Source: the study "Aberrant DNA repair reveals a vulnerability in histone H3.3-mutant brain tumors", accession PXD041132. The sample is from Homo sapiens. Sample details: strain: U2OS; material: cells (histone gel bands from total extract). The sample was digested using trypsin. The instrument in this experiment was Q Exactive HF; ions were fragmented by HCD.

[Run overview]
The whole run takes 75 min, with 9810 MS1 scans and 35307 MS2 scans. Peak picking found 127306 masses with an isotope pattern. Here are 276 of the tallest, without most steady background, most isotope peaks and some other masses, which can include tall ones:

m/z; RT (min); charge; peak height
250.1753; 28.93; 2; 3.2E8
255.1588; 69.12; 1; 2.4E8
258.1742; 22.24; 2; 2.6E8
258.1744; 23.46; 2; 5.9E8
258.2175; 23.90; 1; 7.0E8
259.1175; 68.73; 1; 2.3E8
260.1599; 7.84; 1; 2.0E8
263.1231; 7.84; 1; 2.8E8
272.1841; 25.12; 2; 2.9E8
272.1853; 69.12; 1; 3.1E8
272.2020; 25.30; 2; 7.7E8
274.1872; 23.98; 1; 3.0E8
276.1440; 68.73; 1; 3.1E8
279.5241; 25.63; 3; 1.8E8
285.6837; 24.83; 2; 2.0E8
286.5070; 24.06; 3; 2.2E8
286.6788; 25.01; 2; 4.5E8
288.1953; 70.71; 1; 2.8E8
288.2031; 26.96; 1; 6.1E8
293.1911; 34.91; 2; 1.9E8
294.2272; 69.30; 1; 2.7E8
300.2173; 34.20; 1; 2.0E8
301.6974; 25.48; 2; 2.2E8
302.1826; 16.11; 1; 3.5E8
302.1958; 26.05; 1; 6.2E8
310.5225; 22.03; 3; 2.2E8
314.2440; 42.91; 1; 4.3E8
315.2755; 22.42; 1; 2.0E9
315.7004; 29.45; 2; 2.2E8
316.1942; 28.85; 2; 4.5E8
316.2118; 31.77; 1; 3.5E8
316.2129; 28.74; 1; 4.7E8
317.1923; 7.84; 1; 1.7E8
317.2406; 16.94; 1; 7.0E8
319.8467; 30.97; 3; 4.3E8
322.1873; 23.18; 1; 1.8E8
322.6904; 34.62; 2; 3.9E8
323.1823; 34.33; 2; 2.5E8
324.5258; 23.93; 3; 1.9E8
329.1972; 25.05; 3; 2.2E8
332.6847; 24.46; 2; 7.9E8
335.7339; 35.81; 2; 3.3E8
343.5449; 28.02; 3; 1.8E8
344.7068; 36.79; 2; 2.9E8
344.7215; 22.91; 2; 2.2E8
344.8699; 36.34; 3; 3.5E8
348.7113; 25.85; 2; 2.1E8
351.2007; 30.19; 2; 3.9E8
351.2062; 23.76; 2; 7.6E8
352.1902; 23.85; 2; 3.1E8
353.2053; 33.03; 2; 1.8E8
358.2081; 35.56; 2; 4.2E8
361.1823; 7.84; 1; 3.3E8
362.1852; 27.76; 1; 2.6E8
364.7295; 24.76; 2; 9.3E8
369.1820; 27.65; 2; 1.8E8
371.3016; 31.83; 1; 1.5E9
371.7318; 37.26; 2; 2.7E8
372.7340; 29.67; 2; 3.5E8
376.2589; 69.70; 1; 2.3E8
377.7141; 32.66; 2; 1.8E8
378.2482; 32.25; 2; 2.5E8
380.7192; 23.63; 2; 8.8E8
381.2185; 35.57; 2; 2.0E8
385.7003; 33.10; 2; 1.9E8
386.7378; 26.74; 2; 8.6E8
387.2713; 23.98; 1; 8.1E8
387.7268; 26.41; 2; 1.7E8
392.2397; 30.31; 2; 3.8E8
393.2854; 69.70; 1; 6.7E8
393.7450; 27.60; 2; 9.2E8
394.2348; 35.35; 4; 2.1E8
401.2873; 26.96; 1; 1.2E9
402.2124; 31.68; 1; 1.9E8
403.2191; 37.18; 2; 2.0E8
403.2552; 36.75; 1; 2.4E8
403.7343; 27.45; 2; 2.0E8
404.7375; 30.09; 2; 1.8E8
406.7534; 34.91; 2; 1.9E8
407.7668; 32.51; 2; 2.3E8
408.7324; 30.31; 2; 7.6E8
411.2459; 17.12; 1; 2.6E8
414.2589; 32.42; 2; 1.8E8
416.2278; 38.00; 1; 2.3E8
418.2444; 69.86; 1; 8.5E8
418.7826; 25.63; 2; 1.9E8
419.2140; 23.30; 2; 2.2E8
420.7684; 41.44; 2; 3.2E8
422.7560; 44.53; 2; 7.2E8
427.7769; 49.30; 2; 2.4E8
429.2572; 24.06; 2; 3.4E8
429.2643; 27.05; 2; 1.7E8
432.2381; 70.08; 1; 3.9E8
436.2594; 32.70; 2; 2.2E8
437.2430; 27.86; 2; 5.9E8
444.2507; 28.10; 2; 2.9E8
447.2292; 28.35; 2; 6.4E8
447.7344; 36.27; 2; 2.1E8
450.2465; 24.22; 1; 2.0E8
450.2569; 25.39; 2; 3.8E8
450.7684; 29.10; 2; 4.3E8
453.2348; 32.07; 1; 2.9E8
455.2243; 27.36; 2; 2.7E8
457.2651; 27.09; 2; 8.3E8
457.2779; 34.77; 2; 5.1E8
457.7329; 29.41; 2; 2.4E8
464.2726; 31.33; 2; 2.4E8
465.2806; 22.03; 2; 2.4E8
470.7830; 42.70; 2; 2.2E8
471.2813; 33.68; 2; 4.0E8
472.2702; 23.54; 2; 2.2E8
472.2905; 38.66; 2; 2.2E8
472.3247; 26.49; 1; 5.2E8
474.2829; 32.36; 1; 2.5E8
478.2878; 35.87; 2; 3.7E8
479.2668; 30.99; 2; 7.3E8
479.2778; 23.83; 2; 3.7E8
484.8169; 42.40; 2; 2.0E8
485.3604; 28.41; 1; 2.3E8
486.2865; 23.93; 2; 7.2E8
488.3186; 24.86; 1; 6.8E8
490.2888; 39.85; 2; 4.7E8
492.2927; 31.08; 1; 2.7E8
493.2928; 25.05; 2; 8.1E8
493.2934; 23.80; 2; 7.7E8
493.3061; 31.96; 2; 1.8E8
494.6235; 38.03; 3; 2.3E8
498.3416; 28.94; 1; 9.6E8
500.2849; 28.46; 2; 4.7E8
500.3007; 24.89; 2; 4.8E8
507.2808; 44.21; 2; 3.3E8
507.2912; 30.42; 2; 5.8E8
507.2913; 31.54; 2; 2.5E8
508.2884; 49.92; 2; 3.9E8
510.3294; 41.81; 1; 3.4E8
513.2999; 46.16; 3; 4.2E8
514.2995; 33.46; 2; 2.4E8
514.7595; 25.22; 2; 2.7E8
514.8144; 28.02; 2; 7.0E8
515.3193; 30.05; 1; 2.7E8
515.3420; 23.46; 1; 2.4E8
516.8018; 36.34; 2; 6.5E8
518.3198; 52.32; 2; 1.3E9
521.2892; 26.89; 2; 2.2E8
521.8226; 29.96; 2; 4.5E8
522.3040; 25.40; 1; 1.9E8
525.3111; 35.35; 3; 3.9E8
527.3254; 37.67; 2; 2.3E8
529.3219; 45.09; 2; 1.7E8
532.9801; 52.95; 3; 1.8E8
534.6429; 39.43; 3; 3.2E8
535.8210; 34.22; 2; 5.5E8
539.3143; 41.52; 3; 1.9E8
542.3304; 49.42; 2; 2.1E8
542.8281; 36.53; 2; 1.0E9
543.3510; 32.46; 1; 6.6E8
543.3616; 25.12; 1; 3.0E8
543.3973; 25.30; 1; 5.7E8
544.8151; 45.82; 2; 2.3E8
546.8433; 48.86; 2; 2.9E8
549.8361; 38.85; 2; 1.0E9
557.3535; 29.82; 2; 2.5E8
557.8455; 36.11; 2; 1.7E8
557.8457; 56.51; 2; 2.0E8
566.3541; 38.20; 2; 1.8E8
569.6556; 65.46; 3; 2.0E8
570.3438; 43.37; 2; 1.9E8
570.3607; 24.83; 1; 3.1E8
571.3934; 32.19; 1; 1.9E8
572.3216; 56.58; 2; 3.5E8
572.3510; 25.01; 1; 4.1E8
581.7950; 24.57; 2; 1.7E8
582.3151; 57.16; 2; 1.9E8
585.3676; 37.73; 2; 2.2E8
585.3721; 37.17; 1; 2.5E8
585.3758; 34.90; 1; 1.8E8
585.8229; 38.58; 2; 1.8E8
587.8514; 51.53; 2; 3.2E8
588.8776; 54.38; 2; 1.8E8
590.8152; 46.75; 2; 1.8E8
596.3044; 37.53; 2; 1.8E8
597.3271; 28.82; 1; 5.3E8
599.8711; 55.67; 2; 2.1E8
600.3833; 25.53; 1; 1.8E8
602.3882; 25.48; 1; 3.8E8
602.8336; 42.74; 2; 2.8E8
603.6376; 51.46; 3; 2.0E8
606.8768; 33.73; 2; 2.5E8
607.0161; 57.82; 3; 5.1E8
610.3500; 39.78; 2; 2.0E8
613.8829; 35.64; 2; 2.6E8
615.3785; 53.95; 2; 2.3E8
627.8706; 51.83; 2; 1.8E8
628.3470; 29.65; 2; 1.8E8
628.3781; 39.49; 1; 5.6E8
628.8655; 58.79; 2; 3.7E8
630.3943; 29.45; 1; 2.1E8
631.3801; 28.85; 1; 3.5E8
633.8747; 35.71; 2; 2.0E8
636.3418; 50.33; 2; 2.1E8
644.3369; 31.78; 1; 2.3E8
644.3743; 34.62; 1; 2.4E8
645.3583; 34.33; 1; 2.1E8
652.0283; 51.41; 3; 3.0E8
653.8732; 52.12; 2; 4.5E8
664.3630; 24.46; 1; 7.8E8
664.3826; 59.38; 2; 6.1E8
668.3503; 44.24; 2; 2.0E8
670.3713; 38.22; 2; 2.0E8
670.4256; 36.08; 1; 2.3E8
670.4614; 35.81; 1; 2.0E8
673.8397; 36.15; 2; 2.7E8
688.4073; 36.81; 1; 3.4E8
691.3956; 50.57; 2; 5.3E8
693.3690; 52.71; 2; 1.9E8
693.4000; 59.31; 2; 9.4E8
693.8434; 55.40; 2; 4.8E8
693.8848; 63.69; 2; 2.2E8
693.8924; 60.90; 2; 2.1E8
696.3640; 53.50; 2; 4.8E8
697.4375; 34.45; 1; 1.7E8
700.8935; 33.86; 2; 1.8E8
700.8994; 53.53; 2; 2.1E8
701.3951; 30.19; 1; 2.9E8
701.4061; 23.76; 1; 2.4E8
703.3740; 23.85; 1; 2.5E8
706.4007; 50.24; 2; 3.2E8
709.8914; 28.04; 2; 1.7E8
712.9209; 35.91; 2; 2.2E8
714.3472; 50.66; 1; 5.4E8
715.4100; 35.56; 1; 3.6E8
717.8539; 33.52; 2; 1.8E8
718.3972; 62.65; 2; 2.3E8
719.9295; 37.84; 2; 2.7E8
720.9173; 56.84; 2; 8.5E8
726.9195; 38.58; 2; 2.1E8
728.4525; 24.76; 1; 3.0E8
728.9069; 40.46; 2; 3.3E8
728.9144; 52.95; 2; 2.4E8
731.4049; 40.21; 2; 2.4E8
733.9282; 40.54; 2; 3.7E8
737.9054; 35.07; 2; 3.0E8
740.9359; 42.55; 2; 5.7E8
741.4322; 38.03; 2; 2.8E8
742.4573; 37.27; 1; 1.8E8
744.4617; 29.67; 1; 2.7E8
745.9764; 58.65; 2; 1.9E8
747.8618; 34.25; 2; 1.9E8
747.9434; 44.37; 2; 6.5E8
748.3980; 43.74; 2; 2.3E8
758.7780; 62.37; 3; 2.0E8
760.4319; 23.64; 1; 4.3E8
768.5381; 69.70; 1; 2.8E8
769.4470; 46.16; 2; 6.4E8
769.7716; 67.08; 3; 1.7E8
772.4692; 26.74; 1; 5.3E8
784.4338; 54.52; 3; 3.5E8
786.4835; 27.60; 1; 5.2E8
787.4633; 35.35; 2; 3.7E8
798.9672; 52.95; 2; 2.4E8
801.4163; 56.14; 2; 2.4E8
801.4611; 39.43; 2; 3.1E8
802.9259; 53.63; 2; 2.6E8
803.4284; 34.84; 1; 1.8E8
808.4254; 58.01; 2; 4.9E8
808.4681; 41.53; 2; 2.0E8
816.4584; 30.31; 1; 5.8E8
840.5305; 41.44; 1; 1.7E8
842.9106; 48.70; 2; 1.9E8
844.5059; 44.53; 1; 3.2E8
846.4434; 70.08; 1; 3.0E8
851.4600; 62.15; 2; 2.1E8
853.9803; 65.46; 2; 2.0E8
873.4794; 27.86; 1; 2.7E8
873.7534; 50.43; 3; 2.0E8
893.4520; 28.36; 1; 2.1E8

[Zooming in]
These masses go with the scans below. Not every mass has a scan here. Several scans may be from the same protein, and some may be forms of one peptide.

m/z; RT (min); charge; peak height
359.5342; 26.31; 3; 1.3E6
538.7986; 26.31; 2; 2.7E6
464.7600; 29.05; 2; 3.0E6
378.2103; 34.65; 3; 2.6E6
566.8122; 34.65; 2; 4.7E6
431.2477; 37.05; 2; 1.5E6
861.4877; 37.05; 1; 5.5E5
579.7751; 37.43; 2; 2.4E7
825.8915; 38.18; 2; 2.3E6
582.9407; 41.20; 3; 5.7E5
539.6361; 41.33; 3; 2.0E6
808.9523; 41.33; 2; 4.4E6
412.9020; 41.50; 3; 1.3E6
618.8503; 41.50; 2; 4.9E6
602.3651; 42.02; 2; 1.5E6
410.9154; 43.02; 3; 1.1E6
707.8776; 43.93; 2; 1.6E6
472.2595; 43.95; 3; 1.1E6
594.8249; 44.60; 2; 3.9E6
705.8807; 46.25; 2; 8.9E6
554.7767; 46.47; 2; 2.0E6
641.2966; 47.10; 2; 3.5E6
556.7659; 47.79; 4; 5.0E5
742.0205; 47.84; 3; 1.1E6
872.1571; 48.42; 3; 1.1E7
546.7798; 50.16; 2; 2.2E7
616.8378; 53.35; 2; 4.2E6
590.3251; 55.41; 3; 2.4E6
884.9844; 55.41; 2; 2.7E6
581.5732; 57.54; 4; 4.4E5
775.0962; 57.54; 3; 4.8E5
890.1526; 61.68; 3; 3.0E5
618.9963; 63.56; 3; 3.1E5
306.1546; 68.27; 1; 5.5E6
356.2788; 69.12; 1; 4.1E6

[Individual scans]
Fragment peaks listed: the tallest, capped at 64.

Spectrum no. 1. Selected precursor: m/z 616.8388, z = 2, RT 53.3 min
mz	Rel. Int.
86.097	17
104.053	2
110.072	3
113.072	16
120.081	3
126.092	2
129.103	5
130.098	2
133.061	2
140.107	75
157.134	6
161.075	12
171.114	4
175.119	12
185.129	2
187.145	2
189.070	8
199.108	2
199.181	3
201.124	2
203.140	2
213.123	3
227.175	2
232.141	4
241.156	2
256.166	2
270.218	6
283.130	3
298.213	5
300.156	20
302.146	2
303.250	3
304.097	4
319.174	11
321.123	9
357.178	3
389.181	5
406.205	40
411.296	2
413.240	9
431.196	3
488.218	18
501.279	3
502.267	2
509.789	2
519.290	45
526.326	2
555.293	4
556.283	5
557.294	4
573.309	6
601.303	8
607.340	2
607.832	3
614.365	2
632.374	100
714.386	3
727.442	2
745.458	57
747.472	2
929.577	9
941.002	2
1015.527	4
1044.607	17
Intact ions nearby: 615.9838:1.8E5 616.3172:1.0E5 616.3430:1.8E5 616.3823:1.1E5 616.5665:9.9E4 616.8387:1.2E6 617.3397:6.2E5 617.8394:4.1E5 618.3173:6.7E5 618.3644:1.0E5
Peak identities:
- immonium L/I, 86.097
- immonium M, 104.053
- a2, 161.075
- y1, 175.119
- b2, 189.070
- int. IL-CO, 199.181
- int. LS, 201.124
- int. IL, 227.175
- y2, 232.141
- int. K(prop)I-CO, 270.218
- int. K(prop)I, 298.213
- int. DK(prop), 300.156
- y3-NH3, 302.146
- b3, 304.097
- y3, 319.174
- y4-NH3, 389.181
- y4, 406.205
- int. K(prop)IL, 411.296
- int. DK(prop)I, 413.240
- int. MDK(prop), 431.196
- b4, 488.218
- y5-NH3, 502.267
- y5, 519.290
- int. DK(prop)IL, 526.326
- a5, 573.309
- b5, 601.303
- precursor-H2O++, 607.832
- y6-H2O, 614.365
- y6, 632.374
- b6, 714.386
- y7-H2O, 727.442
- y7, 745.458
- y8, 929.577
- y9, 1044.607
Candidate: GMDK(prop)ILLSSGR (0.90)
Source protein: T-complex protein 1 subunit beta (CCT2, P78371)

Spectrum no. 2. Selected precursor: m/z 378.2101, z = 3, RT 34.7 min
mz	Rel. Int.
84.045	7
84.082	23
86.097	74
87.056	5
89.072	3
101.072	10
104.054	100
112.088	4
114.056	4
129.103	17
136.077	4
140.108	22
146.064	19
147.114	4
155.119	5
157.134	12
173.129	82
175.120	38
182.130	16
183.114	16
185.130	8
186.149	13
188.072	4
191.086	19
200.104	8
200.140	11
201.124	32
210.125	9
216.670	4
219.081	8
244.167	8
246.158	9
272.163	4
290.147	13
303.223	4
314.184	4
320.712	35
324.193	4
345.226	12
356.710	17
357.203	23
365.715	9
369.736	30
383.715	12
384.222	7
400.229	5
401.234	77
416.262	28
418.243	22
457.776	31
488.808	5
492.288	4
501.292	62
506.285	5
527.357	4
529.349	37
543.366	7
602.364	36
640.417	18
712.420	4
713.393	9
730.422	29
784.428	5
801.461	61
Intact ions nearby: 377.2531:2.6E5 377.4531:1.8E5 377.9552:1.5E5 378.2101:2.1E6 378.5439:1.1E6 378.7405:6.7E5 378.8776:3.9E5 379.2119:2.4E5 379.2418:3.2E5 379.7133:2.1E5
Peak identities:
- immonium Q-NH3, 84.045
- immonium K-NH3, 84.082
- immonium L/I, 86.097
- immonium Q, 101.072
- immonium M, 104.054
- immonium R-NH3, 112.088
- int. LA-CO, 157.134
- int. SL-CO, 173.129
- y1, 175.120
- int. SL-H2O, 183.114
- int. LA, 185.130
- a2, 191.086
- int. AQ, 200.104
- int. SL, 201.124
- b2, 219.081
- int. SLA, 272.163
- y2, 290.147
- y5-H2O++, 356.710
- y5-NH3++, 357.203
- y5++, 365.715
- y3-H2O, 400.229
- y6++, 401.234
- y3, 418.243
- y7++, 457.776
- y8-H2O++, 492.288
- y8++, 501.292
- y4, 602.364
- y5-H2O, 712.420
- y5-NH3, 713.393
- y5, 730.422
- y6-NH3, 784.428
- y6, 801.461
Candidate: MSLAQK(prop)KDR (0.90)
Source protein: Large ribosomal subunit protein uL18 (RPL5, P46777)

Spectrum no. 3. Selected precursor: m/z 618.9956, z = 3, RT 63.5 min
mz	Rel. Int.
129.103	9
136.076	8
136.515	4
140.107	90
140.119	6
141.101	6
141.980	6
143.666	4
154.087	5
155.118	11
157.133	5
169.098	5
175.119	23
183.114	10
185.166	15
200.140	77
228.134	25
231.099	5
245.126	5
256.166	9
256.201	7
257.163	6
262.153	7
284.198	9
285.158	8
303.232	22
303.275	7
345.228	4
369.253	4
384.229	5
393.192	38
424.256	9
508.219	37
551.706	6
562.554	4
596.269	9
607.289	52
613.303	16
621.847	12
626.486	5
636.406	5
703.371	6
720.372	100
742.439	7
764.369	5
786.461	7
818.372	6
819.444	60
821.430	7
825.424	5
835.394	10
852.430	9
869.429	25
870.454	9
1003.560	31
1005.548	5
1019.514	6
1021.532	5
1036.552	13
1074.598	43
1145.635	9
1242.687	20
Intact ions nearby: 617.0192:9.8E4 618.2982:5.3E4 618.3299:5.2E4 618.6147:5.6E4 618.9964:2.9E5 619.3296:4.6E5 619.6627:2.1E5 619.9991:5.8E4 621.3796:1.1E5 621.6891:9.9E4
Peak identities:
- int. PA-CO, 141.101
- int. PA, 169.098
- y1, 175.119
- a2, 200.140
- b2, 228.134
- y2-NH3, 245.126
- int. AK(prop), 256.166
- int. K(prop)V-CO, 256.201
- a3, 257.163
- y2, 262.153
- int. K(prop)V, 284.198
- b3, 285.158
- b4, 384.229
- y3, 393.192
- int. PAAK(prop), 424.256
- y4, 508.219
- b6-NH3, 596.269
- y5, 607.289
- y11++, 621.847
- int. PAAK(prop)VL, 636.406
- y6, 720.372
- y7, 819.444
- b9-NH3, 835.394
- b9, 852.430
- y8, 1003.560
- b10-NH3, 1019.514
- b10, 1036.552
- y9, 1074.598
- y10, 1145.635
- y11, 1242.687
Candidate: NIGVDNPAAK(prop)VLVDMSR (0.90)
Source protein: T-complex protein 1 subunit beta (CCT2, P78371)

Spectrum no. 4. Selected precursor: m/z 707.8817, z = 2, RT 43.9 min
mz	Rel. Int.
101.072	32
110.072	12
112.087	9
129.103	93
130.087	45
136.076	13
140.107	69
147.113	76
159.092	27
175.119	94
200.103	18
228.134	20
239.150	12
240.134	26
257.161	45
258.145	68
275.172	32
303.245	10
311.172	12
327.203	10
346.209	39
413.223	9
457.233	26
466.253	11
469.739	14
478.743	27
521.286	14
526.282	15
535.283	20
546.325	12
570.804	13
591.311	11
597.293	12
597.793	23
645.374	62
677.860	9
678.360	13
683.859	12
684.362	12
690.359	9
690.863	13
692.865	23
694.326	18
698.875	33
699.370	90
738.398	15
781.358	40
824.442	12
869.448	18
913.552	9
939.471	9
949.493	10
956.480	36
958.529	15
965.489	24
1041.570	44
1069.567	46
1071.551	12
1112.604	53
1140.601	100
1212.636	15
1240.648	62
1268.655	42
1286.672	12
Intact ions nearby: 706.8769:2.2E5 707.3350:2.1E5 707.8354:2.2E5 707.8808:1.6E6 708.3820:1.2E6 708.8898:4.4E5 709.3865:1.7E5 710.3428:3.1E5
Peak identities:
- immonium Q, 101.072
- immonium R-NH3, 112.087
- y1-H2O, 129.103
- y1-NH3, 130.087
- y1, 147.113
- immonium W, 159.092
- int. AQ, 200.103
- y2-H2O, 257.161
- y2-NH3, 258.145
- y2, 275.172
- y3, 346.209
- int. PK(prop)M, 413.223
- b3, 457.233
- b7-H2O++, 469.739
- b7++, 478.743
- b8-H2O++, 526.282
- b8++, 535.283
- y5, 546.325
- b9++, 570.804
- precursor-H2O++, 698.875
- precursor-NH3++, 699.370
- b5, 738.398
- b6, 869.448
- b7, 956.480
- a8, 1041.570
- b8, 1069.567
- a9, 1112.604
- b9, 1140.601
- b10, 1268.655
Candidate: WNRPK(prop)MSLAQK (0.90)
Source protein: Large ribosomal subunit protein uL18 (RPL5, P46777)

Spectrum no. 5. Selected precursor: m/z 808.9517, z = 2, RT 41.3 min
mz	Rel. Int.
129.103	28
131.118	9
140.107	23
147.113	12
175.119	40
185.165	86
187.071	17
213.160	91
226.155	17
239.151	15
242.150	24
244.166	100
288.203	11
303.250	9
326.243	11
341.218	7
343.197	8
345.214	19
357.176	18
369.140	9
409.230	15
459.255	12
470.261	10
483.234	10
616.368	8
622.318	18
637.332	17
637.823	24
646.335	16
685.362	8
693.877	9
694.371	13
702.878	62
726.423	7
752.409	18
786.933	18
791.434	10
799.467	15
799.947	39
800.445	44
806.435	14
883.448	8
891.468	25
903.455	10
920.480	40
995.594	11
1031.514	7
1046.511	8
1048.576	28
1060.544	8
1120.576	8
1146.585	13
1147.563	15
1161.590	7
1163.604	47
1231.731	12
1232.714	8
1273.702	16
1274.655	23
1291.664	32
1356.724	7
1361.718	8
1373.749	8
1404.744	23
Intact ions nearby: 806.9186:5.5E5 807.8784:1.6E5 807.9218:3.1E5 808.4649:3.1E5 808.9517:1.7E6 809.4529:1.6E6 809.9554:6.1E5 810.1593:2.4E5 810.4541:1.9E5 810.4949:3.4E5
Peak identities:
- y1-H2O, 129.103
- y1, 147.113
- a2, 185.165
- b2, 213.160
- y2-H2O, 226.155
- int. IQ, 242.150
- y2, 244.166
- b3, 326.243
- int. VIQ, 341.218
- y3, 345.214
- int. IQD, 357.176
- y4, 459.255
- y5, 622.318
- y10-H2O++, 637.332
- y10-NH3++, 637.823
- y10++, 646.335
- y11-H2O++, 693.877
- y11-NH3++, 694.371
- y11++, 702.878
- y12++, 752.409
- precursor-H2O++, 799.947
- precursor-NH3++, 800.445
- y6, 806.435
- y7-NH3, 903.455
- y7, 920.480
- b8, 995.594
- y8, 1048.576
- y9-NH3, 1146.585
- y9, 1163.604
- y10, 1291.664
- b11-NH3, 1356.724
- b11, 1373.749
- y11, 1404.744
Candidate: LVIQDKNK(prop)YNTPK (0.90)
Source protein: Large ribosomal subunit protein uL18 (RPL5, P46777)

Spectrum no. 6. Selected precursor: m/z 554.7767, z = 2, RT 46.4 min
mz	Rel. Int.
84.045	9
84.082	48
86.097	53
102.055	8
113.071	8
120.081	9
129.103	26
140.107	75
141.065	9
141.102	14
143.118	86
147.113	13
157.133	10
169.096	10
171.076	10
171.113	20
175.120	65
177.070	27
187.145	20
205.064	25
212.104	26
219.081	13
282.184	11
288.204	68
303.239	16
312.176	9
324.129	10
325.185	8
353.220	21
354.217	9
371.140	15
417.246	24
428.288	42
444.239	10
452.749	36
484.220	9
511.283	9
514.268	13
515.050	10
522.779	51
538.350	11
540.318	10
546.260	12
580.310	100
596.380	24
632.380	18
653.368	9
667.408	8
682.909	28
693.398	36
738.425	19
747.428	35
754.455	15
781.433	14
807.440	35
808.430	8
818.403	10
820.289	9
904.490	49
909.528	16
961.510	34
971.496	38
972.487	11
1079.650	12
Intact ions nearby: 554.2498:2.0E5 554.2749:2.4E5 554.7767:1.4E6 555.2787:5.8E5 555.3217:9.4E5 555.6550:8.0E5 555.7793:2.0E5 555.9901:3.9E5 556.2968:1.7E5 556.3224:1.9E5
Peak identities:
- immonium E-H2O, 84.045
- immonium L/I, 86.097
- immonium E, 102.055
- b2-CH4SO, 141.065
- y1, 175.120
- a2, 177.070
- b2, 205.064
- y2, 288.204
- y3, 417.246
- y7-NH3++, 444.239
- y7++, 452.749
- precursor-CH4SO++, 522.779
- precursor-NH3++, 546.260
- y4, 580.310
- y5, 693.398
- y6, 807.440
- y7, 904.490
- y8, 961.510
Candidate: M(ox)GPNIYELR (0.99)
Source protein: Protein NipSnap homolog 1 (NIPSNAP1, Q9BPW8)

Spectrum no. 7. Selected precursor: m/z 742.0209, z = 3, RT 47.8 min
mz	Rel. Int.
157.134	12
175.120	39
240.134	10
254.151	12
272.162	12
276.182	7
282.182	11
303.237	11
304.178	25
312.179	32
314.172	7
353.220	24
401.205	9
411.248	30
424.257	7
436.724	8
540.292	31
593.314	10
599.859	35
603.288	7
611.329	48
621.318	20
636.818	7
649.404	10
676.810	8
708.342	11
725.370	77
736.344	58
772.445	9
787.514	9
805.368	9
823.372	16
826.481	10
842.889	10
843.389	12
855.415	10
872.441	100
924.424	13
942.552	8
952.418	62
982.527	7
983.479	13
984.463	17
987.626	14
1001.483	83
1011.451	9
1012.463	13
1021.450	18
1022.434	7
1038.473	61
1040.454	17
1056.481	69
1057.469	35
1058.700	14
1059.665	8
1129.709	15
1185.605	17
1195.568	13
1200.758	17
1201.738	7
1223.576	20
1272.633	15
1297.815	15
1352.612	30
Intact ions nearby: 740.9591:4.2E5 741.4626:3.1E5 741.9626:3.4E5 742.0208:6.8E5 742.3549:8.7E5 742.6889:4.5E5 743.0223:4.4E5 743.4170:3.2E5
Peak identities:
- y1, 175.120
- int. SK(prop)-H2O, 254.151
- int. SK(prop), 272.162
- a2, 276.182
- b2, 304.178
- y2, 312.179
- int. K(prop)E, 314.172
- int. ESK(prop), 401.205
- y3, 411.248
- y7++, 436.724
- y4, 540.292
- b10-H2O++, 603.288
- y5, 611.329
- b5, 621.318
- y10++, 636.818
- b11++, 676.810
- y6-NH3, 708.342
- y6, 725.370
- b6, 736.344
- b7-H2O, 805.368
- b7, 823.372
- b14++, 842.889
- b14++ M+1, 843.389
- y7-NH3, 855.415
- y7, 872.441
- a8, 924.424
- b8, 952.418
- y8-H2O, 983.479
- y8-NH3, 984.463
- y8, 1001.483
- b9-H2O, 1021.450
- b9-NH3, 1022.434
- y9, 1185.605
- b10, 1223.576
- y10, 1272.633
- b11, 1352.612
Candidate: RFPGYDSESK(prop)EFNAEVHR (0.90)
Source protein: Large ribosomal subunit protein uL18 (RPL5, P46777)

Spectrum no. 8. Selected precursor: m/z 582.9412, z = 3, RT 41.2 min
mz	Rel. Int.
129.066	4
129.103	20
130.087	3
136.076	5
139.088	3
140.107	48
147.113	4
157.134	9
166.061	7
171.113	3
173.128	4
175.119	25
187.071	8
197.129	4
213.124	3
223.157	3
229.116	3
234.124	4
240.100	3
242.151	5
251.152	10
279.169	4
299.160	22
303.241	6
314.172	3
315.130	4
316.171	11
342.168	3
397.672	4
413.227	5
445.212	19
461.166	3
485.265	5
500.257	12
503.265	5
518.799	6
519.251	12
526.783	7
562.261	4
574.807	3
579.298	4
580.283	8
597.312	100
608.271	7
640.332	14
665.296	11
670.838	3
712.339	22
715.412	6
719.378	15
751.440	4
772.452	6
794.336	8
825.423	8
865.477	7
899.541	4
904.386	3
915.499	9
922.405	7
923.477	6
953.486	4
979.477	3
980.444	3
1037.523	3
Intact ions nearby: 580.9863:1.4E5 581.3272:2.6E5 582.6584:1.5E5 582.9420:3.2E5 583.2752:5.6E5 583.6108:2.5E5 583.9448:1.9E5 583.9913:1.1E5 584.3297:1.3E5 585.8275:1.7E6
Peak identities: no ion series assigned
Candidate: unknown

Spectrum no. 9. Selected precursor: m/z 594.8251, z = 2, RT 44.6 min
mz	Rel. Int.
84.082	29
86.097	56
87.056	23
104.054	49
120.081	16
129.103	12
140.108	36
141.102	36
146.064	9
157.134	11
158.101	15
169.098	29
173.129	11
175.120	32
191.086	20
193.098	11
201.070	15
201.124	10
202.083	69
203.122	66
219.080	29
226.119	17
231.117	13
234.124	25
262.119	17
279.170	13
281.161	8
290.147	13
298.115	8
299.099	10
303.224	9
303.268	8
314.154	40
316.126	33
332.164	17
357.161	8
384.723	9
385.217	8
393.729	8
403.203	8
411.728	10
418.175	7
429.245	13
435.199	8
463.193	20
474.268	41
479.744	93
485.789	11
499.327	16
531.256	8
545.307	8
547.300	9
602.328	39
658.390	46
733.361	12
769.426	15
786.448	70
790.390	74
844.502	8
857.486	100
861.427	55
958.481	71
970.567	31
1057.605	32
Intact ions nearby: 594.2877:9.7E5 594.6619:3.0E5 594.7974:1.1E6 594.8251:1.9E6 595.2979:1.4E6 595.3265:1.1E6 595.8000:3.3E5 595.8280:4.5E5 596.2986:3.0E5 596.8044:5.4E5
Relative to scan 2, the neutral mass is about 56.03 Da heavier. Recurring here: that scan's b2, y1 and y2. Shifted by that mass, divided by the ion's charge: scan 2's y3 to 474.268, y4 to 658.390, y5 to 786.448, y5++ to 393.729, y6 to 857.486.
Peak identities:
- immonium L/I, 86.097
- immonium M, 104.054
- int. SL-CO, 173.129
- y1, 175.120
- a2, 191.086
- b2-H2O, 201.070
- int. SL, 201.124
- b2, 219.080
- y2, 290.147
- b3-H2O, 314.154
- b3, 332.164
- y5-H2O++, 384.723
- y5-NH3++, 385.217
- y5++, 393.729
- b4, 403.203
- y6++, 429.245
- y3, 474.268
- y7++, 485.789
- b5, 531.256
- y4, 658.390
- y5-NH3, 769.426
- y5, 786.448
- y6, 857.486
- y7, 970.567
- y8, 1057.605
Candidate: MSLAQK(prop)K(prop)DR (0.90)
Source protein: Large ribosomal subunit protein uL18 (RPL5, P46777)

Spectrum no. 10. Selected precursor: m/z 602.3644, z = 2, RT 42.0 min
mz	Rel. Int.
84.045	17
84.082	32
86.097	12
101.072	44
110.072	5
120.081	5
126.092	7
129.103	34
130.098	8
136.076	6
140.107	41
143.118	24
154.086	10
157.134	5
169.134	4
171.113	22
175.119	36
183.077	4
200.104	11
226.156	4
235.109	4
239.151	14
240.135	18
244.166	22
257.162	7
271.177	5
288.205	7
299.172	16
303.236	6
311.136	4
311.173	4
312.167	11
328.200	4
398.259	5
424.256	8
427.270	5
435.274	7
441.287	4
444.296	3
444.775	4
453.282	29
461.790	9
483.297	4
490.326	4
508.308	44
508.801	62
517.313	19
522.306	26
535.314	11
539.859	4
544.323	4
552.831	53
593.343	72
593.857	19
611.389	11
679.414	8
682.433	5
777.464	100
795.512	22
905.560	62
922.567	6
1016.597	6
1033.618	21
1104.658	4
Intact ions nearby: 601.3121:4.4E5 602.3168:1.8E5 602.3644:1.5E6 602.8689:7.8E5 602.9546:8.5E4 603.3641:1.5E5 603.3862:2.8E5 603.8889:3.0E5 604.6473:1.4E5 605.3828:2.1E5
Peak identities:
- immonium Q-NH3, 84.045
- immonium K-NH3, 84.082
- immonium L/I, 86.097
- immonium Q, 101.072
- immonium F, 120.081
- a2, 143.118
- b2, 171.113
- y1, 175.119
- int. AQ, 200.104
- int. SF, 235.109
- int. QK, 257.162
- a3, 271.177
- y2, 288.205
- b3, 299.172
- int. AQK, 328.200
- b4, 427.270
- y3, 435.274
- y7-NH3++, 444.775
- y7++, 453.282
- y8-H2O++, 508.308
- y8-NH3++, 508.801
- y8++, 517.313
- y4, 522.306
- y9-NH3++, 544.323
- y9++, 552.831
- y5, 593.343
- precursor-NH3++, 593.857
- b5, 611.389
- b6, 682.433
- y6, 777.464
- y7, 905.560
- y8-NH3, 1016.597
- y8, 1033.618
- y9, 1104.658
Candidate: VAQKK(prop)ASFLR (0.90)
Source protein: Large ribosomal subunit protein uL18 (RPL5, P46777)

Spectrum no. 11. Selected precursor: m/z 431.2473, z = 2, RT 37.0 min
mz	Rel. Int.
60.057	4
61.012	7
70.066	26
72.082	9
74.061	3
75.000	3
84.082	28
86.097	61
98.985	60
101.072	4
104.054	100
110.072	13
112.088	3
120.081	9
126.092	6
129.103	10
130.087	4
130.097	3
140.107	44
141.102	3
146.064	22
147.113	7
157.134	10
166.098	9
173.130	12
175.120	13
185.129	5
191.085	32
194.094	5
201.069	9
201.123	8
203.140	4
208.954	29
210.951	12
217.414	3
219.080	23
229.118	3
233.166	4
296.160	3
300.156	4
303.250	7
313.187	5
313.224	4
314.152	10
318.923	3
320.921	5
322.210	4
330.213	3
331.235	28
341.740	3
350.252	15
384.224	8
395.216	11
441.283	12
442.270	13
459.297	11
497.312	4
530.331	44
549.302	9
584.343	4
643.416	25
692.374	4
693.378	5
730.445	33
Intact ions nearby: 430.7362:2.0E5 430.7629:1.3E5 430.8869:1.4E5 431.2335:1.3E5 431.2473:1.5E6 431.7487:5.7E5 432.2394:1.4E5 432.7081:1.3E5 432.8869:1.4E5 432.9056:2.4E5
Compared with scan 2, this peptide measures about 271.13 Da lighter. Recurring here: that scan's b2. Shifted by that mass, divided by the ion's charge: scan 2's y3 to 147.113 (y1 here), y4 to 331.235 (y2 here), y5 to 459.297 (y3 here), y6 to 530.331 (y4 here), y7++ to 322.210 (y5++ here).
Peak identities:
- immonium K-NH3, 84.082
- immonium L/I, 86.097
- immonium Q, 101.072
- immonium M, 104.054
- y1-H2O, 129.103
- y1-NH3, 130.087
- y1, 147.113
- int. LA-CO, 157.134
- int. SL-CO, 173.130
- int. LA, 185.129
- a2, 191.085
- b2-H2O, 201.069
- int. SL, 201.123
- b2, 219.080
- int. QK(prop), 313.187
- y2-H2O, 313.224
- b3-H2O, 314.152
- y5++, 322.210
- y2, 331.235
- int. AQK(prop), 384.224
- y3-H2O, 441.283
- y3-NH3, 442.270
- y3, 459.297
- int. LAQK(prop), 497.312
- y4, 530.331
- y5, 643.416
- y6, 730.445
Candidate: MSLAQK(prop)K (0.90)
Source protein: Large ribosomal subunit protein uL18 (RPL5, P46777)

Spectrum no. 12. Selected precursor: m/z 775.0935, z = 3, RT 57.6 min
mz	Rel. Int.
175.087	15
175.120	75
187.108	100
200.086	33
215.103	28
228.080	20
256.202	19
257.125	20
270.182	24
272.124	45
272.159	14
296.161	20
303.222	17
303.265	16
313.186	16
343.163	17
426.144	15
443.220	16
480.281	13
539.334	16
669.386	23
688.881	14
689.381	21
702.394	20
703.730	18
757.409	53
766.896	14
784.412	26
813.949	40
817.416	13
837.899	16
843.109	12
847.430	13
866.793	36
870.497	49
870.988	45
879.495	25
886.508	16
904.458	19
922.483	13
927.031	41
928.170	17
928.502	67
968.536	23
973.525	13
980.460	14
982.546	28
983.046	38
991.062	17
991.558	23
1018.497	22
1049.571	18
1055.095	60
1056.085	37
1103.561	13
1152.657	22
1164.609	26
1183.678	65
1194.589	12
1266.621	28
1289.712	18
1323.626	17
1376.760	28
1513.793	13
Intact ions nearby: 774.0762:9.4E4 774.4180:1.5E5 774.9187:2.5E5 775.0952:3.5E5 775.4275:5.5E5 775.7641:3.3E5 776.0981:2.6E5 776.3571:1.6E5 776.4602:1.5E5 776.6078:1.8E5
Peak identities:
- y1, 175.120
- a2, 187.108
- b2, 215.103
- int. GAQ, 257.125
- b3, 272.124
- int. AQI, 313.186
- b4, 343.163
- y3, 443.220
- y5, 669.386
- y10++, 688.881
- y10++ M+1, 689.381
- y17+++, 703.730
- y11++, 757.409
- y6, 784.412
- y12++, 813.949
- y13++, 870.497
- y14++, 927.031
- y7, 968.536
- y15-NH3++, 982.546
- y15-NH3++ M+1, 983.046
- y15++, 991.062
- y15++ M+1, 991.558
- y17++, 1055.095
- y8, 1152.657
- y9, 1289.712
- y10, 1376.760
- y11, 1513.793
Candidate: DVGAQILLHSHK(prop)K(prop)DILMHR (0.90)
Source protein: Cytosolic non-specific dipeptidase (CNDP2, Q96KP4)

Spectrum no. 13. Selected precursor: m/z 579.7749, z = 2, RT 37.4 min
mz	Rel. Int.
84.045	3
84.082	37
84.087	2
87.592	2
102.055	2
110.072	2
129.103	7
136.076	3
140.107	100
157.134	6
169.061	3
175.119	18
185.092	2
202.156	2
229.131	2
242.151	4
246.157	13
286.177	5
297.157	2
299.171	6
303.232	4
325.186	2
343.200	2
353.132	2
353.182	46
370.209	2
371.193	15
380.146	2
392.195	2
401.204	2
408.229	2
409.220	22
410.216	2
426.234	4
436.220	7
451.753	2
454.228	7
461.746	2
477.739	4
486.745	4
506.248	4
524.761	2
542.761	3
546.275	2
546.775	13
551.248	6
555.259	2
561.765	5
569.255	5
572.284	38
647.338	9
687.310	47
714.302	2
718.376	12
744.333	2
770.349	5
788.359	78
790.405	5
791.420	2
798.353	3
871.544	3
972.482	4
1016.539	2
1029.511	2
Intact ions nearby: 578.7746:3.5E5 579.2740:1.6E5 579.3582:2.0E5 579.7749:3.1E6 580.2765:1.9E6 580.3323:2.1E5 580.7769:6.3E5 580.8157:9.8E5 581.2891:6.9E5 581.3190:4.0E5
Peak identities:
- immonium E-H2O, 84.045
- a1, 102.055
- immonium Y, 136.076
- b2-H2O, 169.061
- y1, 175.119
- y2-NH3, 229.131
- int. GK(prop), 242.151
- y2, 246.157
- int. K(prop)T, 286.177
- a3, 343.200
- b3-H2O, 353.182
- b3, 371.193
- int. TDY, 380.146
- y3-NH3, 392.195
- int. K(prop)TD, 401.204
- y3, 409.220
- b4-H2O, 454.228
- y7-H2O++, 477.739
- y7++, 486.745
- y8-H2O++, 506.248
- y4-NH3, 555.259
- b5-H2O, 569.255
- y4, 572.284
- y5, 687.310
- y6-H2O, 770.349
- y6, 788.359
- y7, 972.482
- y8, 1029.511
Candidate: EGK(prop)TDYYAR (0.90)
Source protein: Large ribosomal subunit protein uL18 (RPL5, P46777)

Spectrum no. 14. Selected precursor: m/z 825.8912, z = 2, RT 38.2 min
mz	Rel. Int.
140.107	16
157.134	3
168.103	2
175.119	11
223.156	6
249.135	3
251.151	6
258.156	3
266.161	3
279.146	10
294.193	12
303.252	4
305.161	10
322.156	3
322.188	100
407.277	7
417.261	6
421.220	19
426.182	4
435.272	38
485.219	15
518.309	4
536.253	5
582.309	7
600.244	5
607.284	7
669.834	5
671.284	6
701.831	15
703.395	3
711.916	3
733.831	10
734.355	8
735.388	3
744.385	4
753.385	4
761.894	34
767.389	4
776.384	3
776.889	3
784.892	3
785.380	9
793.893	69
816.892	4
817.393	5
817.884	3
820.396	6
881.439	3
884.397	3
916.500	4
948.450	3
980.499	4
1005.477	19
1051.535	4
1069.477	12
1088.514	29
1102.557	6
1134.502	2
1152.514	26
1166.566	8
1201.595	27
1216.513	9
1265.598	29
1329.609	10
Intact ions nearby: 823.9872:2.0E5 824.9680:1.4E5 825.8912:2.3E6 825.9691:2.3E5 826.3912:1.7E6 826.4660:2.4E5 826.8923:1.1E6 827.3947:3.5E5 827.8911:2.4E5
Peak identities: no ion series assigned
Candidate: unidentified

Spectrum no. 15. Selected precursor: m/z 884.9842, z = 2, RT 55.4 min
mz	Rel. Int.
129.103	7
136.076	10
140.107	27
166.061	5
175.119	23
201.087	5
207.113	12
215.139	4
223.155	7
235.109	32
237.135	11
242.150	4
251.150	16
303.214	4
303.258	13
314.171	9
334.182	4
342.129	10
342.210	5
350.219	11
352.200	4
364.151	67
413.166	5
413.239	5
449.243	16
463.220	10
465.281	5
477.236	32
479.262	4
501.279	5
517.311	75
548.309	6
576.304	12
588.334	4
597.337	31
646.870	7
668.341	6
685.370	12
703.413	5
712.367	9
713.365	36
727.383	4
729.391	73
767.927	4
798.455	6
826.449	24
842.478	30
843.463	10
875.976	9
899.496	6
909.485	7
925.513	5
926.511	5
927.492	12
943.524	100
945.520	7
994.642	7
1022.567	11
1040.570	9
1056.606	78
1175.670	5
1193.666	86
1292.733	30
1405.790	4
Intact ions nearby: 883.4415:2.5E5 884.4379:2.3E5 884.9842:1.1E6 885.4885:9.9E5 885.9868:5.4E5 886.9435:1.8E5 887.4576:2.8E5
Peak identities:
- immonium Y, 136.076
- y1, 175.119
- int. AE, 201.087
- a2, 207.113
- int. LT, 215.139
- int. HL-CO, 223.155
- b2, 235.109
- int. VH, 237.135
- int. HL, 251.150
- int. AEI, 314.171
- int. IVH, 350.219
- int. HLT, 352.200
- b3, 364.151
- int. AEIV, 413.239
- a4, 449.243
- int. HLTL, 465.281
- b4, 477.236
- int. EIVH, 479.262
- y4, 517.311
- a5, 548.309
- b5, 576.304
- y10-H2O++, 588.334
- y10++, 597.337
- y11++, 646.870
- a6, 685.370
- y12++, 703.413
- y6-NH3, 712.367
- b6, 713.365
- y6, 729.391
- y13++, 767.927
- a7, 798.455
- b7, 826.449
- y7, 842.478
- precursor-H2O++, 875.976
- a8, 899.496
- b8-H2O, 909.485
- y8-H2O, 925.513
- y8-H2O M+1, 926.511
- b8, 927.492
- y8, 943.524
- b9-H2O, 1022.567
- b9, 1040.570
- y9, 1056.606
- y10, 1193.666
- y11, 1292.733
Candidate: YAEIVHLTLPDGTK(prop)R (0.85); else another sequence or form (0.15)
Source protein: V-type proton ATPase subunit B, brain isoform (ATP6V1B2, P21281)

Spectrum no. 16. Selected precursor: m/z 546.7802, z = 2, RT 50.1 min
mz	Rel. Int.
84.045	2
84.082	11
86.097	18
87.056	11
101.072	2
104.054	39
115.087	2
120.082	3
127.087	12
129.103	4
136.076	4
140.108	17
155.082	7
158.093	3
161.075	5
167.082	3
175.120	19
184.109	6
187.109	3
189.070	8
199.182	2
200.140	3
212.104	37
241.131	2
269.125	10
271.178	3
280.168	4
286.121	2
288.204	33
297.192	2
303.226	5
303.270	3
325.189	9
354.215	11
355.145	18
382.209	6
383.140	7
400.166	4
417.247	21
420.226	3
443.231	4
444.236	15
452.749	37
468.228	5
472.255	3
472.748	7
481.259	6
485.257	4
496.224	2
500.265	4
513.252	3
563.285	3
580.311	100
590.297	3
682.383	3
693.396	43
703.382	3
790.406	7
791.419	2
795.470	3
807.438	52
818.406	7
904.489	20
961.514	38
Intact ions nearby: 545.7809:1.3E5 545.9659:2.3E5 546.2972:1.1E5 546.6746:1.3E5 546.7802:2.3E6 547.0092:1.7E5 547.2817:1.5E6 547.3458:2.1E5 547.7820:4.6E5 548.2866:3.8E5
Relative to scan 6, the neutral mass is about 15.99 Da lighter. The peaks in common include that scan's y2, y3, y4, y5, y6, y7, y7++ and y8. Moved by the same mass: that scan's b2 to 189.070.
Peak identities:
- immonium E-H2O, 84.045
- immonium L/I, 86.097
- immonium N, 87.056
- immonium M, 104.054
- int. GP-CO, 127.087
- immonium Y, 136.076
- int. GP, 155.082
- y1-NH3, 158.093
- a2, 161.075
- y1, 175.120
- int. PN-CO, 184.109
- b2, 189.070
- int. PN, 212.104
- int. GPN, 269.125
- y2-NH3, 271.178
- b3, 286.121
- y2, 288.204
- int. PNI, 325.189
- int. GPNI, 382.209
- b4-NH3, 383.140
- b4, 400.166
- y3, 417.247
- y7-NH3++, 444.236
- y7++, 452.749
- y8-H2O++, 472.255
- y8-NH3++, 472.748
- y8++, 481.259
- a5, 485.257
- b5-NH3, 496.224
- b5, 513.252
- y4-NH3, 563.285
- y4, 580.311
- y5, 693.396
- y6-NH3, 790.406
- y6, 807.438
- y7, 904.489
- y8, 961.514
Candidate: MGPNIYELR (0.99)
Source protein: Protein NipSnap homolog 1 (NIPSNAP1, Q9BPW8)

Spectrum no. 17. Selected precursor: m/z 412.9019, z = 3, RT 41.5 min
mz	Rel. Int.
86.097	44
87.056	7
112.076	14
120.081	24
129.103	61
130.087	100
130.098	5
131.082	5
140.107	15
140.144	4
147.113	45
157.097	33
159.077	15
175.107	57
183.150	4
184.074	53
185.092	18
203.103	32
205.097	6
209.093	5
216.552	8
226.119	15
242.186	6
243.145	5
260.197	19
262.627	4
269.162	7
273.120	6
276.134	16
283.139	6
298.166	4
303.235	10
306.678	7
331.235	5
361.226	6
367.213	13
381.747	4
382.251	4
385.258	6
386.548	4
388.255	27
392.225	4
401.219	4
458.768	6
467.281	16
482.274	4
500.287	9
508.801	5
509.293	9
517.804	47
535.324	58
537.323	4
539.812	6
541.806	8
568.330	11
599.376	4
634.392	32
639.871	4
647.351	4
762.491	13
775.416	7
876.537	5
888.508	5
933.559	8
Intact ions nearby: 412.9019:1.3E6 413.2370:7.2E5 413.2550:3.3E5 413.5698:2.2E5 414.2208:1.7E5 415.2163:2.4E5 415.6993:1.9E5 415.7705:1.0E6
Peak identities:
- immonium L/I, 86.097
- immonium N, 87.056
- immonium F, 120.081
- y1-H2O, 129.103
- y1-NH3, 130.087
- int. TG-CO, 131.082
- y1, 147.113
- int. TG, 159.077
- a2, 175.107
- b2-H2O, 185.092
- b2, 203.103
- int. FG, 205.097
- y2-H2O, 242.186
- int. NK, 243.145
- y2, 260.197
- int. TGN, 273.120
- int. FGA, 276.134
- y3, 331.235
- y7++, 381.747
- y4, 388.255
- y9-NH3++, 458.768
- y9++, 467.281
- y10-H2O++, 508.801
- y10-NH3++, 509.293
- y10++, 517.804
- y5, 535.324
- y11++, 568.330
- y6, 634.392
- y7, 762.491
- y8, 876.537
- y9, 933.559
Candidate: TTTGNKVFGALK (0.99)
Source protein: Large ribosomal subunit protein uL18 (RPL5, P46777)

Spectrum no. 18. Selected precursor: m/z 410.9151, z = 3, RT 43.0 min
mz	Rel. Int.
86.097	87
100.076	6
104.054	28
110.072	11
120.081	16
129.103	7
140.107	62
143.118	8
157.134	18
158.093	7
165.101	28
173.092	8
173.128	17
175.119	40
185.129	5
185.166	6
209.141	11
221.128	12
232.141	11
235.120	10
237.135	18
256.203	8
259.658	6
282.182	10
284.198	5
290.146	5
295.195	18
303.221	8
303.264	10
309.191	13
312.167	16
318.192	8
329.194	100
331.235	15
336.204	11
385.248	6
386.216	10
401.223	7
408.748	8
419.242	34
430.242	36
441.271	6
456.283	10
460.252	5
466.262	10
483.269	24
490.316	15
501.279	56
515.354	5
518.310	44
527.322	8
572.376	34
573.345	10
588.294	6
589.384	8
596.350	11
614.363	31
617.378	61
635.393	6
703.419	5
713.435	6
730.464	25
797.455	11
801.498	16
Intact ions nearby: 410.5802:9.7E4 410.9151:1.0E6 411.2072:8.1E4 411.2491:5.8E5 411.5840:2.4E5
Peak identities:
- immonium L/I, 86.097
- immonium H, 110.072
- a1, 157.134
- y1-NH3, 158.093
- y3++, 165.101
- int. AT, 173.092
- y1, 175.119
- int. IA, 185.129
- int. HV-CO, 209.141
- y2, 232.141
- int. PH, 235.120
- int. HV, 237.135
- b4++, 259.658
- b2, 282.182
- int. VIA, 284.198
- b5++, 309.191
- y3-NH3, 312.167
- y3, 329.194
- int. HVV, 336.204
- int. VIAT, 385.248
- b3, 419.242
- y4, 430.242
- y5-H2O, 483.269
- a4, 490.316
- y5, 501.279
- b4, 518.310
- a5, 589.384
- y6-H2O, 596.350
- y6, 614.363
- b5, 617.378
- y7, 713.435
- b6, 730.464
- b7, 801.498
Candidate: K(prop)PHVVIATPGR (0.60); else (prop)-KPHVVIATPGR (0.25)
The doubt is over which residue is modified.
Source protein: Probable ATP-dependent RNA helicase DDX49 (DDX49, Q9Y6V7)

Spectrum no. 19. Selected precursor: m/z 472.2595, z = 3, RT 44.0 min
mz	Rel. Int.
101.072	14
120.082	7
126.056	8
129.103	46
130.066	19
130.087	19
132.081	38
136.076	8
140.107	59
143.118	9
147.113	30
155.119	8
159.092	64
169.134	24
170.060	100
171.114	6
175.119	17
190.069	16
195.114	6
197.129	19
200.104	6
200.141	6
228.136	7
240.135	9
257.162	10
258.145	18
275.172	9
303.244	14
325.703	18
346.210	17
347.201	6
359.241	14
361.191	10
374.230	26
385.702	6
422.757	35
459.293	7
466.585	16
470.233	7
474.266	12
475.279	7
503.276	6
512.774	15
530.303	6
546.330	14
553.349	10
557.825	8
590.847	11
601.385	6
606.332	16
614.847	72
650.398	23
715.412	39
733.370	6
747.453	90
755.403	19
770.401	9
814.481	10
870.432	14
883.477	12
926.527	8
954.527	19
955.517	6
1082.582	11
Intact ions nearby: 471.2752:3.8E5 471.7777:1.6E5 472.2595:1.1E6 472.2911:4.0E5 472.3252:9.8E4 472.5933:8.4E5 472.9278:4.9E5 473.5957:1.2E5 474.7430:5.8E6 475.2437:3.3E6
The same neutral mass as scan 4, at another charge and at about the same time. Recurring here: that scan's y1, y2, y3 and y5.
Peak identities:
- immonium Q, 101.072
- y1-H2O, 129.103
- y1-NH3, 130.087
- y1, 147.113
- immonium W, 159.092
- y2-H2O, 257.162
- y2-NH3, 258.145
- y2, 275.172
- y3, 346.210
- b5-NH3++, 361.191
- y4, 459.293
- precursor-NH3+++, 466.585
- b7-NH3++, 470.233
- y5, 546.330
- y9++, 557.825
- y10-NH3++, 606.332
- y10++, 614.847
Candidate: WNRPK(prop)MSLAQK (0.85); else another sequence or form (0.15)
Source protein: Large ribosomal subunit protein uL18 (RPL5, P46777)

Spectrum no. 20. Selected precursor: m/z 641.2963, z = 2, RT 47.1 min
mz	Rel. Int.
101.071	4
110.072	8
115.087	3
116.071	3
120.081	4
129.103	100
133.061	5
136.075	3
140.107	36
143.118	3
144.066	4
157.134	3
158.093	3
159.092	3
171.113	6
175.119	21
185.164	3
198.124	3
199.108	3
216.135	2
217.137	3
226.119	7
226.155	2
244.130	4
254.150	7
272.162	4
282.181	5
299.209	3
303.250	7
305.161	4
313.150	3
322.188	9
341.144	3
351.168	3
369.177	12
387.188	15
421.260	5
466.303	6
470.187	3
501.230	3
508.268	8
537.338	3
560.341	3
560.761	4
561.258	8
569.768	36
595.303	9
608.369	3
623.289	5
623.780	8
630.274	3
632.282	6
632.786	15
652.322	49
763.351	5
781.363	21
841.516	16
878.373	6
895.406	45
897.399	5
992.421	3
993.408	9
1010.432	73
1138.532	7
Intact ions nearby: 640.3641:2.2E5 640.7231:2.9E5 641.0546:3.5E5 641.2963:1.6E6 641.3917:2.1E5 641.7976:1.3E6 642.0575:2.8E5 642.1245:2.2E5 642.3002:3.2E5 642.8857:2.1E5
Peak identities:
- immonium F, 120.081
- y1-NH3, 158.093
- immonium W, 159.092
- y1, 175.119
- b2-H2O, 254.150
- b2, 272.162
- y2-NH3, 305.161
- y2, 322.188
- b3-H2O, 369.177
- b3, 387.188
- b4, 501.230
- y3, 508.268
- y4, 595.303
- b5, 630.274
- precursor-NH3++, 632.786
- y5, 652.322
- y6-H2O, 763.351
- y6, 781.363
- y7-NH3, 878.373
- y7, 895.406
- y8-H2O, 992.421
- y8-NH3, 993.408
- y8, 1010.432
Candidate: SK(prop)DNEGSWFR (0.90)
Source protein: Protein NipSnap homolog 1 (NIPSNAP1, Q9BPW8)

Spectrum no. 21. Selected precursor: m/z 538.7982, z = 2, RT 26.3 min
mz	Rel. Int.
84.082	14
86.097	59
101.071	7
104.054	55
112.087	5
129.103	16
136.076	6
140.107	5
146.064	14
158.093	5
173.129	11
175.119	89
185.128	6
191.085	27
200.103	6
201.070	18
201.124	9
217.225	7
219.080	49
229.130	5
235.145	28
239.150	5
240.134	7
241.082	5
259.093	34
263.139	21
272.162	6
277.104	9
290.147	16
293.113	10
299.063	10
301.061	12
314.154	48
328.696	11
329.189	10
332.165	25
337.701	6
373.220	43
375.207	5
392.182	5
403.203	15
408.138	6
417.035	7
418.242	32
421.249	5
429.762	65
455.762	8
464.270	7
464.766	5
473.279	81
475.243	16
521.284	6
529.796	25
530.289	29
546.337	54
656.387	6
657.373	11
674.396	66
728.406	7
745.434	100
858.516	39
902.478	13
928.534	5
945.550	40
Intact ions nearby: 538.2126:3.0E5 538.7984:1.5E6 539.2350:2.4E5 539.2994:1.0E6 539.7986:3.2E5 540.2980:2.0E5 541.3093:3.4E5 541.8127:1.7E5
Against scan 2, this peptide measures about 56.03 Da lighter. Recurring here: that scan's b2, y1, y2 and y3. Shifted by that mass, divided by the ion's charge: that scan's y4 to 546.337, y5 to 674.396, y5++ to 337.701, y6 to 745.434, y6++ to 373.220.
Peak identities:
- immonium K-NH3, 84.082
- immonium L/I, 86.097
- immonium Q, 101.071
- immonium M, 104.054
- immonium R-NH3, 112.087
- y1-NH3, 158.093
- int. SL-CO, 173.129
- y1, 175.119
- int. LA, 185.128
- a2, 191.085
- int. AQ, 200.103
- b2-H2O, 201.070
- int. SL, 201.124
- b2, 219.080
- int. SLA, 272.162
- y2, 290.147
- b3-H2O, 314.154
- y5-H2O++, 328.696
- y5-NH3++, 329.189
- b3, 332.165
- y5++, 337.701
- y6++, 373.220
- a4, 375.207
- b4, 403.203
- y3, 418.242
- y7-NH3++, 421.249
- y7++, 429.762
- y8-H2O++, 464.270
- y8-NH3++, 464.766
- y8++, 473.279
- precursor-H2O++, 529.796
- precursor-NH3++, 530.289
- y4, 546.337
- y5-H2O, 656.387
- y5-NH3, 657.373
- y5, 674.396
- y6-NH3, 728.406
- y6, 745.434
- y7, 858.516
- b8, 902.478
- y8, 945.550
Candidate: MSLAQKKDR (0.99)
Source protein: Large ribosomal subunit protein uL18 (RPL5, P46777)

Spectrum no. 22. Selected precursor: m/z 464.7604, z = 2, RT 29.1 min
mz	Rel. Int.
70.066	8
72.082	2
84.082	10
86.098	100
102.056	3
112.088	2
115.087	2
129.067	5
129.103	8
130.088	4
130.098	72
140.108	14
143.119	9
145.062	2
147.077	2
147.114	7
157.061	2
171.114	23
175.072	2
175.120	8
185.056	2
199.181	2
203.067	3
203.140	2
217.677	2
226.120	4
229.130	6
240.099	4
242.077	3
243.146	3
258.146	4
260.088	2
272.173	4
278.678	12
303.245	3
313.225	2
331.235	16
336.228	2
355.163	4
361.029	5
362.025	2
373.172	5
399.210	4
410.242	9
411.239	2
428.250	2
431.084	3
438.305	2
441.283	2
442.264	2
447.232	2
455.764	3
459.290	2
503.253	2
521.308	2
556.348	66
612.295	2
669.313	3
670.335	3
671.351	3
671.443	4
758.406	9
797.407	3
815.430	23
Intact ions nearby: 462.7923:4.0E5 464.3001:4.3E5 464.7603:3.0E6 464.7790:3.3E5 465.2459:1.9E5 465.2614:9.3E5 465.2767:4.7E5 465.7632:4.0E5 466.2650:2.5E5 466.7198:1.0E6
Peak identities:
- immonium P, 70.066
- immonium K-NH3, 84.082
- immonium L/I, 86.098
- y1-H2O, 129.103
- y1-NH3, 130.088
- a2, 143.119
- int. GS, 145.062
- y1, 147.114
- b2, 171.114
- int. SD-CO, 175.072
- int. SD-H2O, 185.056
- int. SD, 203.067
- int. PQ, 226.120
- int. GSD-H2O, 242.077
- b3, 258.146
- int. GSD, 260.088
- y4++, 278.678
- y2-H2O, 313.225
- y2, 331.235
- b4-H2O, 355.163
- b4, 373.172
- y7-H2O++, 399.210
- int. PQK(prop), 410.242
- y3-H2O, 441.283
- y3-NH3, 442.264
- y3, 459.290
- y4, 556.348
- y6, 758.406
- y7, 815.430
Candidate: LGSDPQK(prop)K (0.90)
Source protein: Cytosolic non-specific dipeptidase (CNDP2, Q96KP4)

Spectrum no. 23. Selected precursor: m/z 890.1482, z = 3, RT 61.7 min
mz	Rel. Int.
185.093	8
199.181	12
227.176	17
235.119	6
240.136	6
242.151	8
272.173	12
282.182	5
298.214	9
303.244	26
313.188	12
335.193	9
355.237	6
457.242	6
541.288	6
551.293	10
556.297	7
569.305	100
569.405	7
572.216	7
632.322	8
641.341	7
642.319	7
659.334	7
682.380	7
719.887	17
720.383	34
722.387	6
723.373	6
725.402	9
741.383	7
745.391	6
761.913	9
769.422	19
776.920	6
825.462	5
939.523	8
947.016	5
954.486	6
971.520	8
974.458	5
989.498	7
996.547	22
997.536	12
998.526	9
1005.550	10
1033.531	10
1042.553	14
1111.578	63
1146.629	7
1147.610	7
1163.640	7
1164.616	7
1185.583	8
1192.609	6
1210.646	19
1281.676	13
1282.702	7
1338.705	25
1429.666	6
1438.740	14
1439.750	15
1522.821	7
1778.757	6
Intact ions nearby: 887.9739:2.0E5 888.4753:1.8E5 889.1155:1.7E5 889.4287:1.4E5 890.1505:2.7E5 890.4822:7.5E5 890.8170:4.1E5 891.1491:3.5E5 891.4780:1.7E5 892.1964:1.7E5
Peak identities:
- b2-H2O, 185.093
- int. PH, 235.119
- int. K(prop)G, 242.151
- int. LK(prop), 298.214
- int. K(prop)GA, 313.188
- y3, 335.193
- int. LK(prop)G, 355.237
- int. TGNK(prop), 457.242
- y5-H2O, 551.293
- y11++, 556.297
- y5, 569.305
- y13++, 641.341
- b6-NH3, 642.319
- b6, 659.334
- y6, 682.380
- b7-NH3, 741.383
- y15++, 761.913
- y7, 769.422
- y9, 939.523
- y19-H2O++, 947.016
- y10, 996.547
- y20++, 1005.550
- b10, 1033.531
- y11, 1111.578
- b11, 1146.629
- y12, 1210.646
- y13, 1281.676
- y14, 1338.705
- y15, 1522.821
Candidate: TTTGNK(prop)VFGALK(prop)GAVDGGLSIPHSTK (0.90)
Source protein: Large ribosomal subunit protein uL18 (RPL5, P46777)

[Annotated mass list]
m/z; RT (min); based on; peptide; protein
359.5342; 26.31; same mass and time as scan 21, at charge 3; MSLAQKKDR; RPL5
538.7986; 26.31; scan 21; MSLAQKKDR; RPL5
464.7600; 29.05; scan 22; LGSDPQK(prop)K; CNDP2
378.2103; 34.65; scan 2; MSLAQK(prop)KDR; RPL5
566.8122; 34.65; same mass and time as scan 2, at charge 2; MSLAQK(prop)KDR; RPL5
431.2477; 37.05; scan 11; MSLAQK(prop)K; RPL5
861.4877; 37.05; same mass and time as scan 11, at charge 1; MSLAQK(prop)K; RPL5
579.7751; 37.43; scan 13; EGK(prop)TDYYAR; RPL5
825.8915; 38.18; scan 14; not assigned; -
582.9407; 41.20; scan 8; not assigned; -
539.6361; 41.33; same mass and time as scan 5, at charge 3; LVIQDKNK(prop)YNTPK; RPL5
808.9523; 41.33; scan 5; LVIQDKNK(prop)YNTPK; RPL5
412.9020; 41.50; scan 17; TTTGNKVFGALK; RPL5
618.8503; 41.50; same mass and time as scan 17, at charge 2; TTTGNKVFGALK; RPL5
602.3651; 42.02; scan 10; VAQKK(prop)ASFLR; RPL5
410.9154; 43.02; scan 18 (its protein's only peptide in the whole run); K(prop)PHVVIATPGR (site uncertain); DDX49 (rests on one peptide)
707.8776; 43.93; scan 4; WNRPK(prop)MSLAQK; RPL5
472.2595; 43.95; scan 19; WNRPK(prop)MSLAQK; RPL5
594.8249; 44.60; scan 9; MSLAQK(prop)K(prop)DR; RPL5
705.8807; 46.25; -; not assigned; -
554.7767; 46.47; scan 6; M(ox)GPNIYELR; NIPSNAP1
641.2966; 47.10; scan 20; SK(prop)DNEGSWFR; NIPSNAP1
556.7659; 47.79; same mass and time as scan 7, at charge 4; RFPGYDSESK(prop)EFNAEVHR; RPL5
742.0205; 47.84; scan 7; RFPGYDSESK(prop)EFNAEVHR; RPL5
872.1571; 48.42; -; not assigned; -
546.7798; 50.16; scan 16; MGPNIYELR; NIPSNAP1
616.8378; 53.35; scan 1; GMDK(prop)ILLSSGR; CCT2
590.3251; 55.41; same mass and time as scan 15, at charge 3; YAEIVHLTLPDGTK(prop)R; ATP6V1B2
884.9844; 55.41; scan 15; YAEIVHLTLPDGTK(prop)R; ATP6V1B2
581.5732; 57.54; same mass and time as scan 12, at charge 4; DVGAQILLHSHK(prop)K(prop)DILMHR; CNDP2
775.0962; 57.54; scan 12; DVGAQILLHSHK(prop)K(prop)DILMHR; CNDP2
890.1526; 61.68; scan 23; TTTGNK(prop)VFGALK(prop)GAVDGGLSIPHSTK; RPL5
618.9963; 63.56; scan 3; NIGVDNPAAK(prop)VLVDMSR; CCT2
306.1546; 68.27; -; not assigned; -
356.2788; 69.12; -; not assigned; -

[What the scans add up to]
- Scans 1 and 3: 2 peptides of T-complex protein 1 subunit beta (CCT2, P78371). These scans cover residues 47-57 and 73-89 of its 535 residues.
- Scans 2, 4, 5, 7, 9, 10, 11, 13, 17, 19, 21 and 23: 9 peptides of Large ribosomal subunit protein uL18 (RPL5, P46777). These scans cover residues 25-33, 36-48, 153-196 and 266-289 of its 297 residues.
- Scans 6, 16 and 20: 2 peptides of Protein NipSnap homolog 1 (NIPSNAP1, Q9BPW8). These scans cover residues 36-45 and 180-188 of its 284 residues.
- Scans 12 and 22: 2 peptides of Cytosolic non-specific dipeptidase (CNDP2, Q96KP4). These scans cover residues 85-92 and 290-308 of its 475 residues.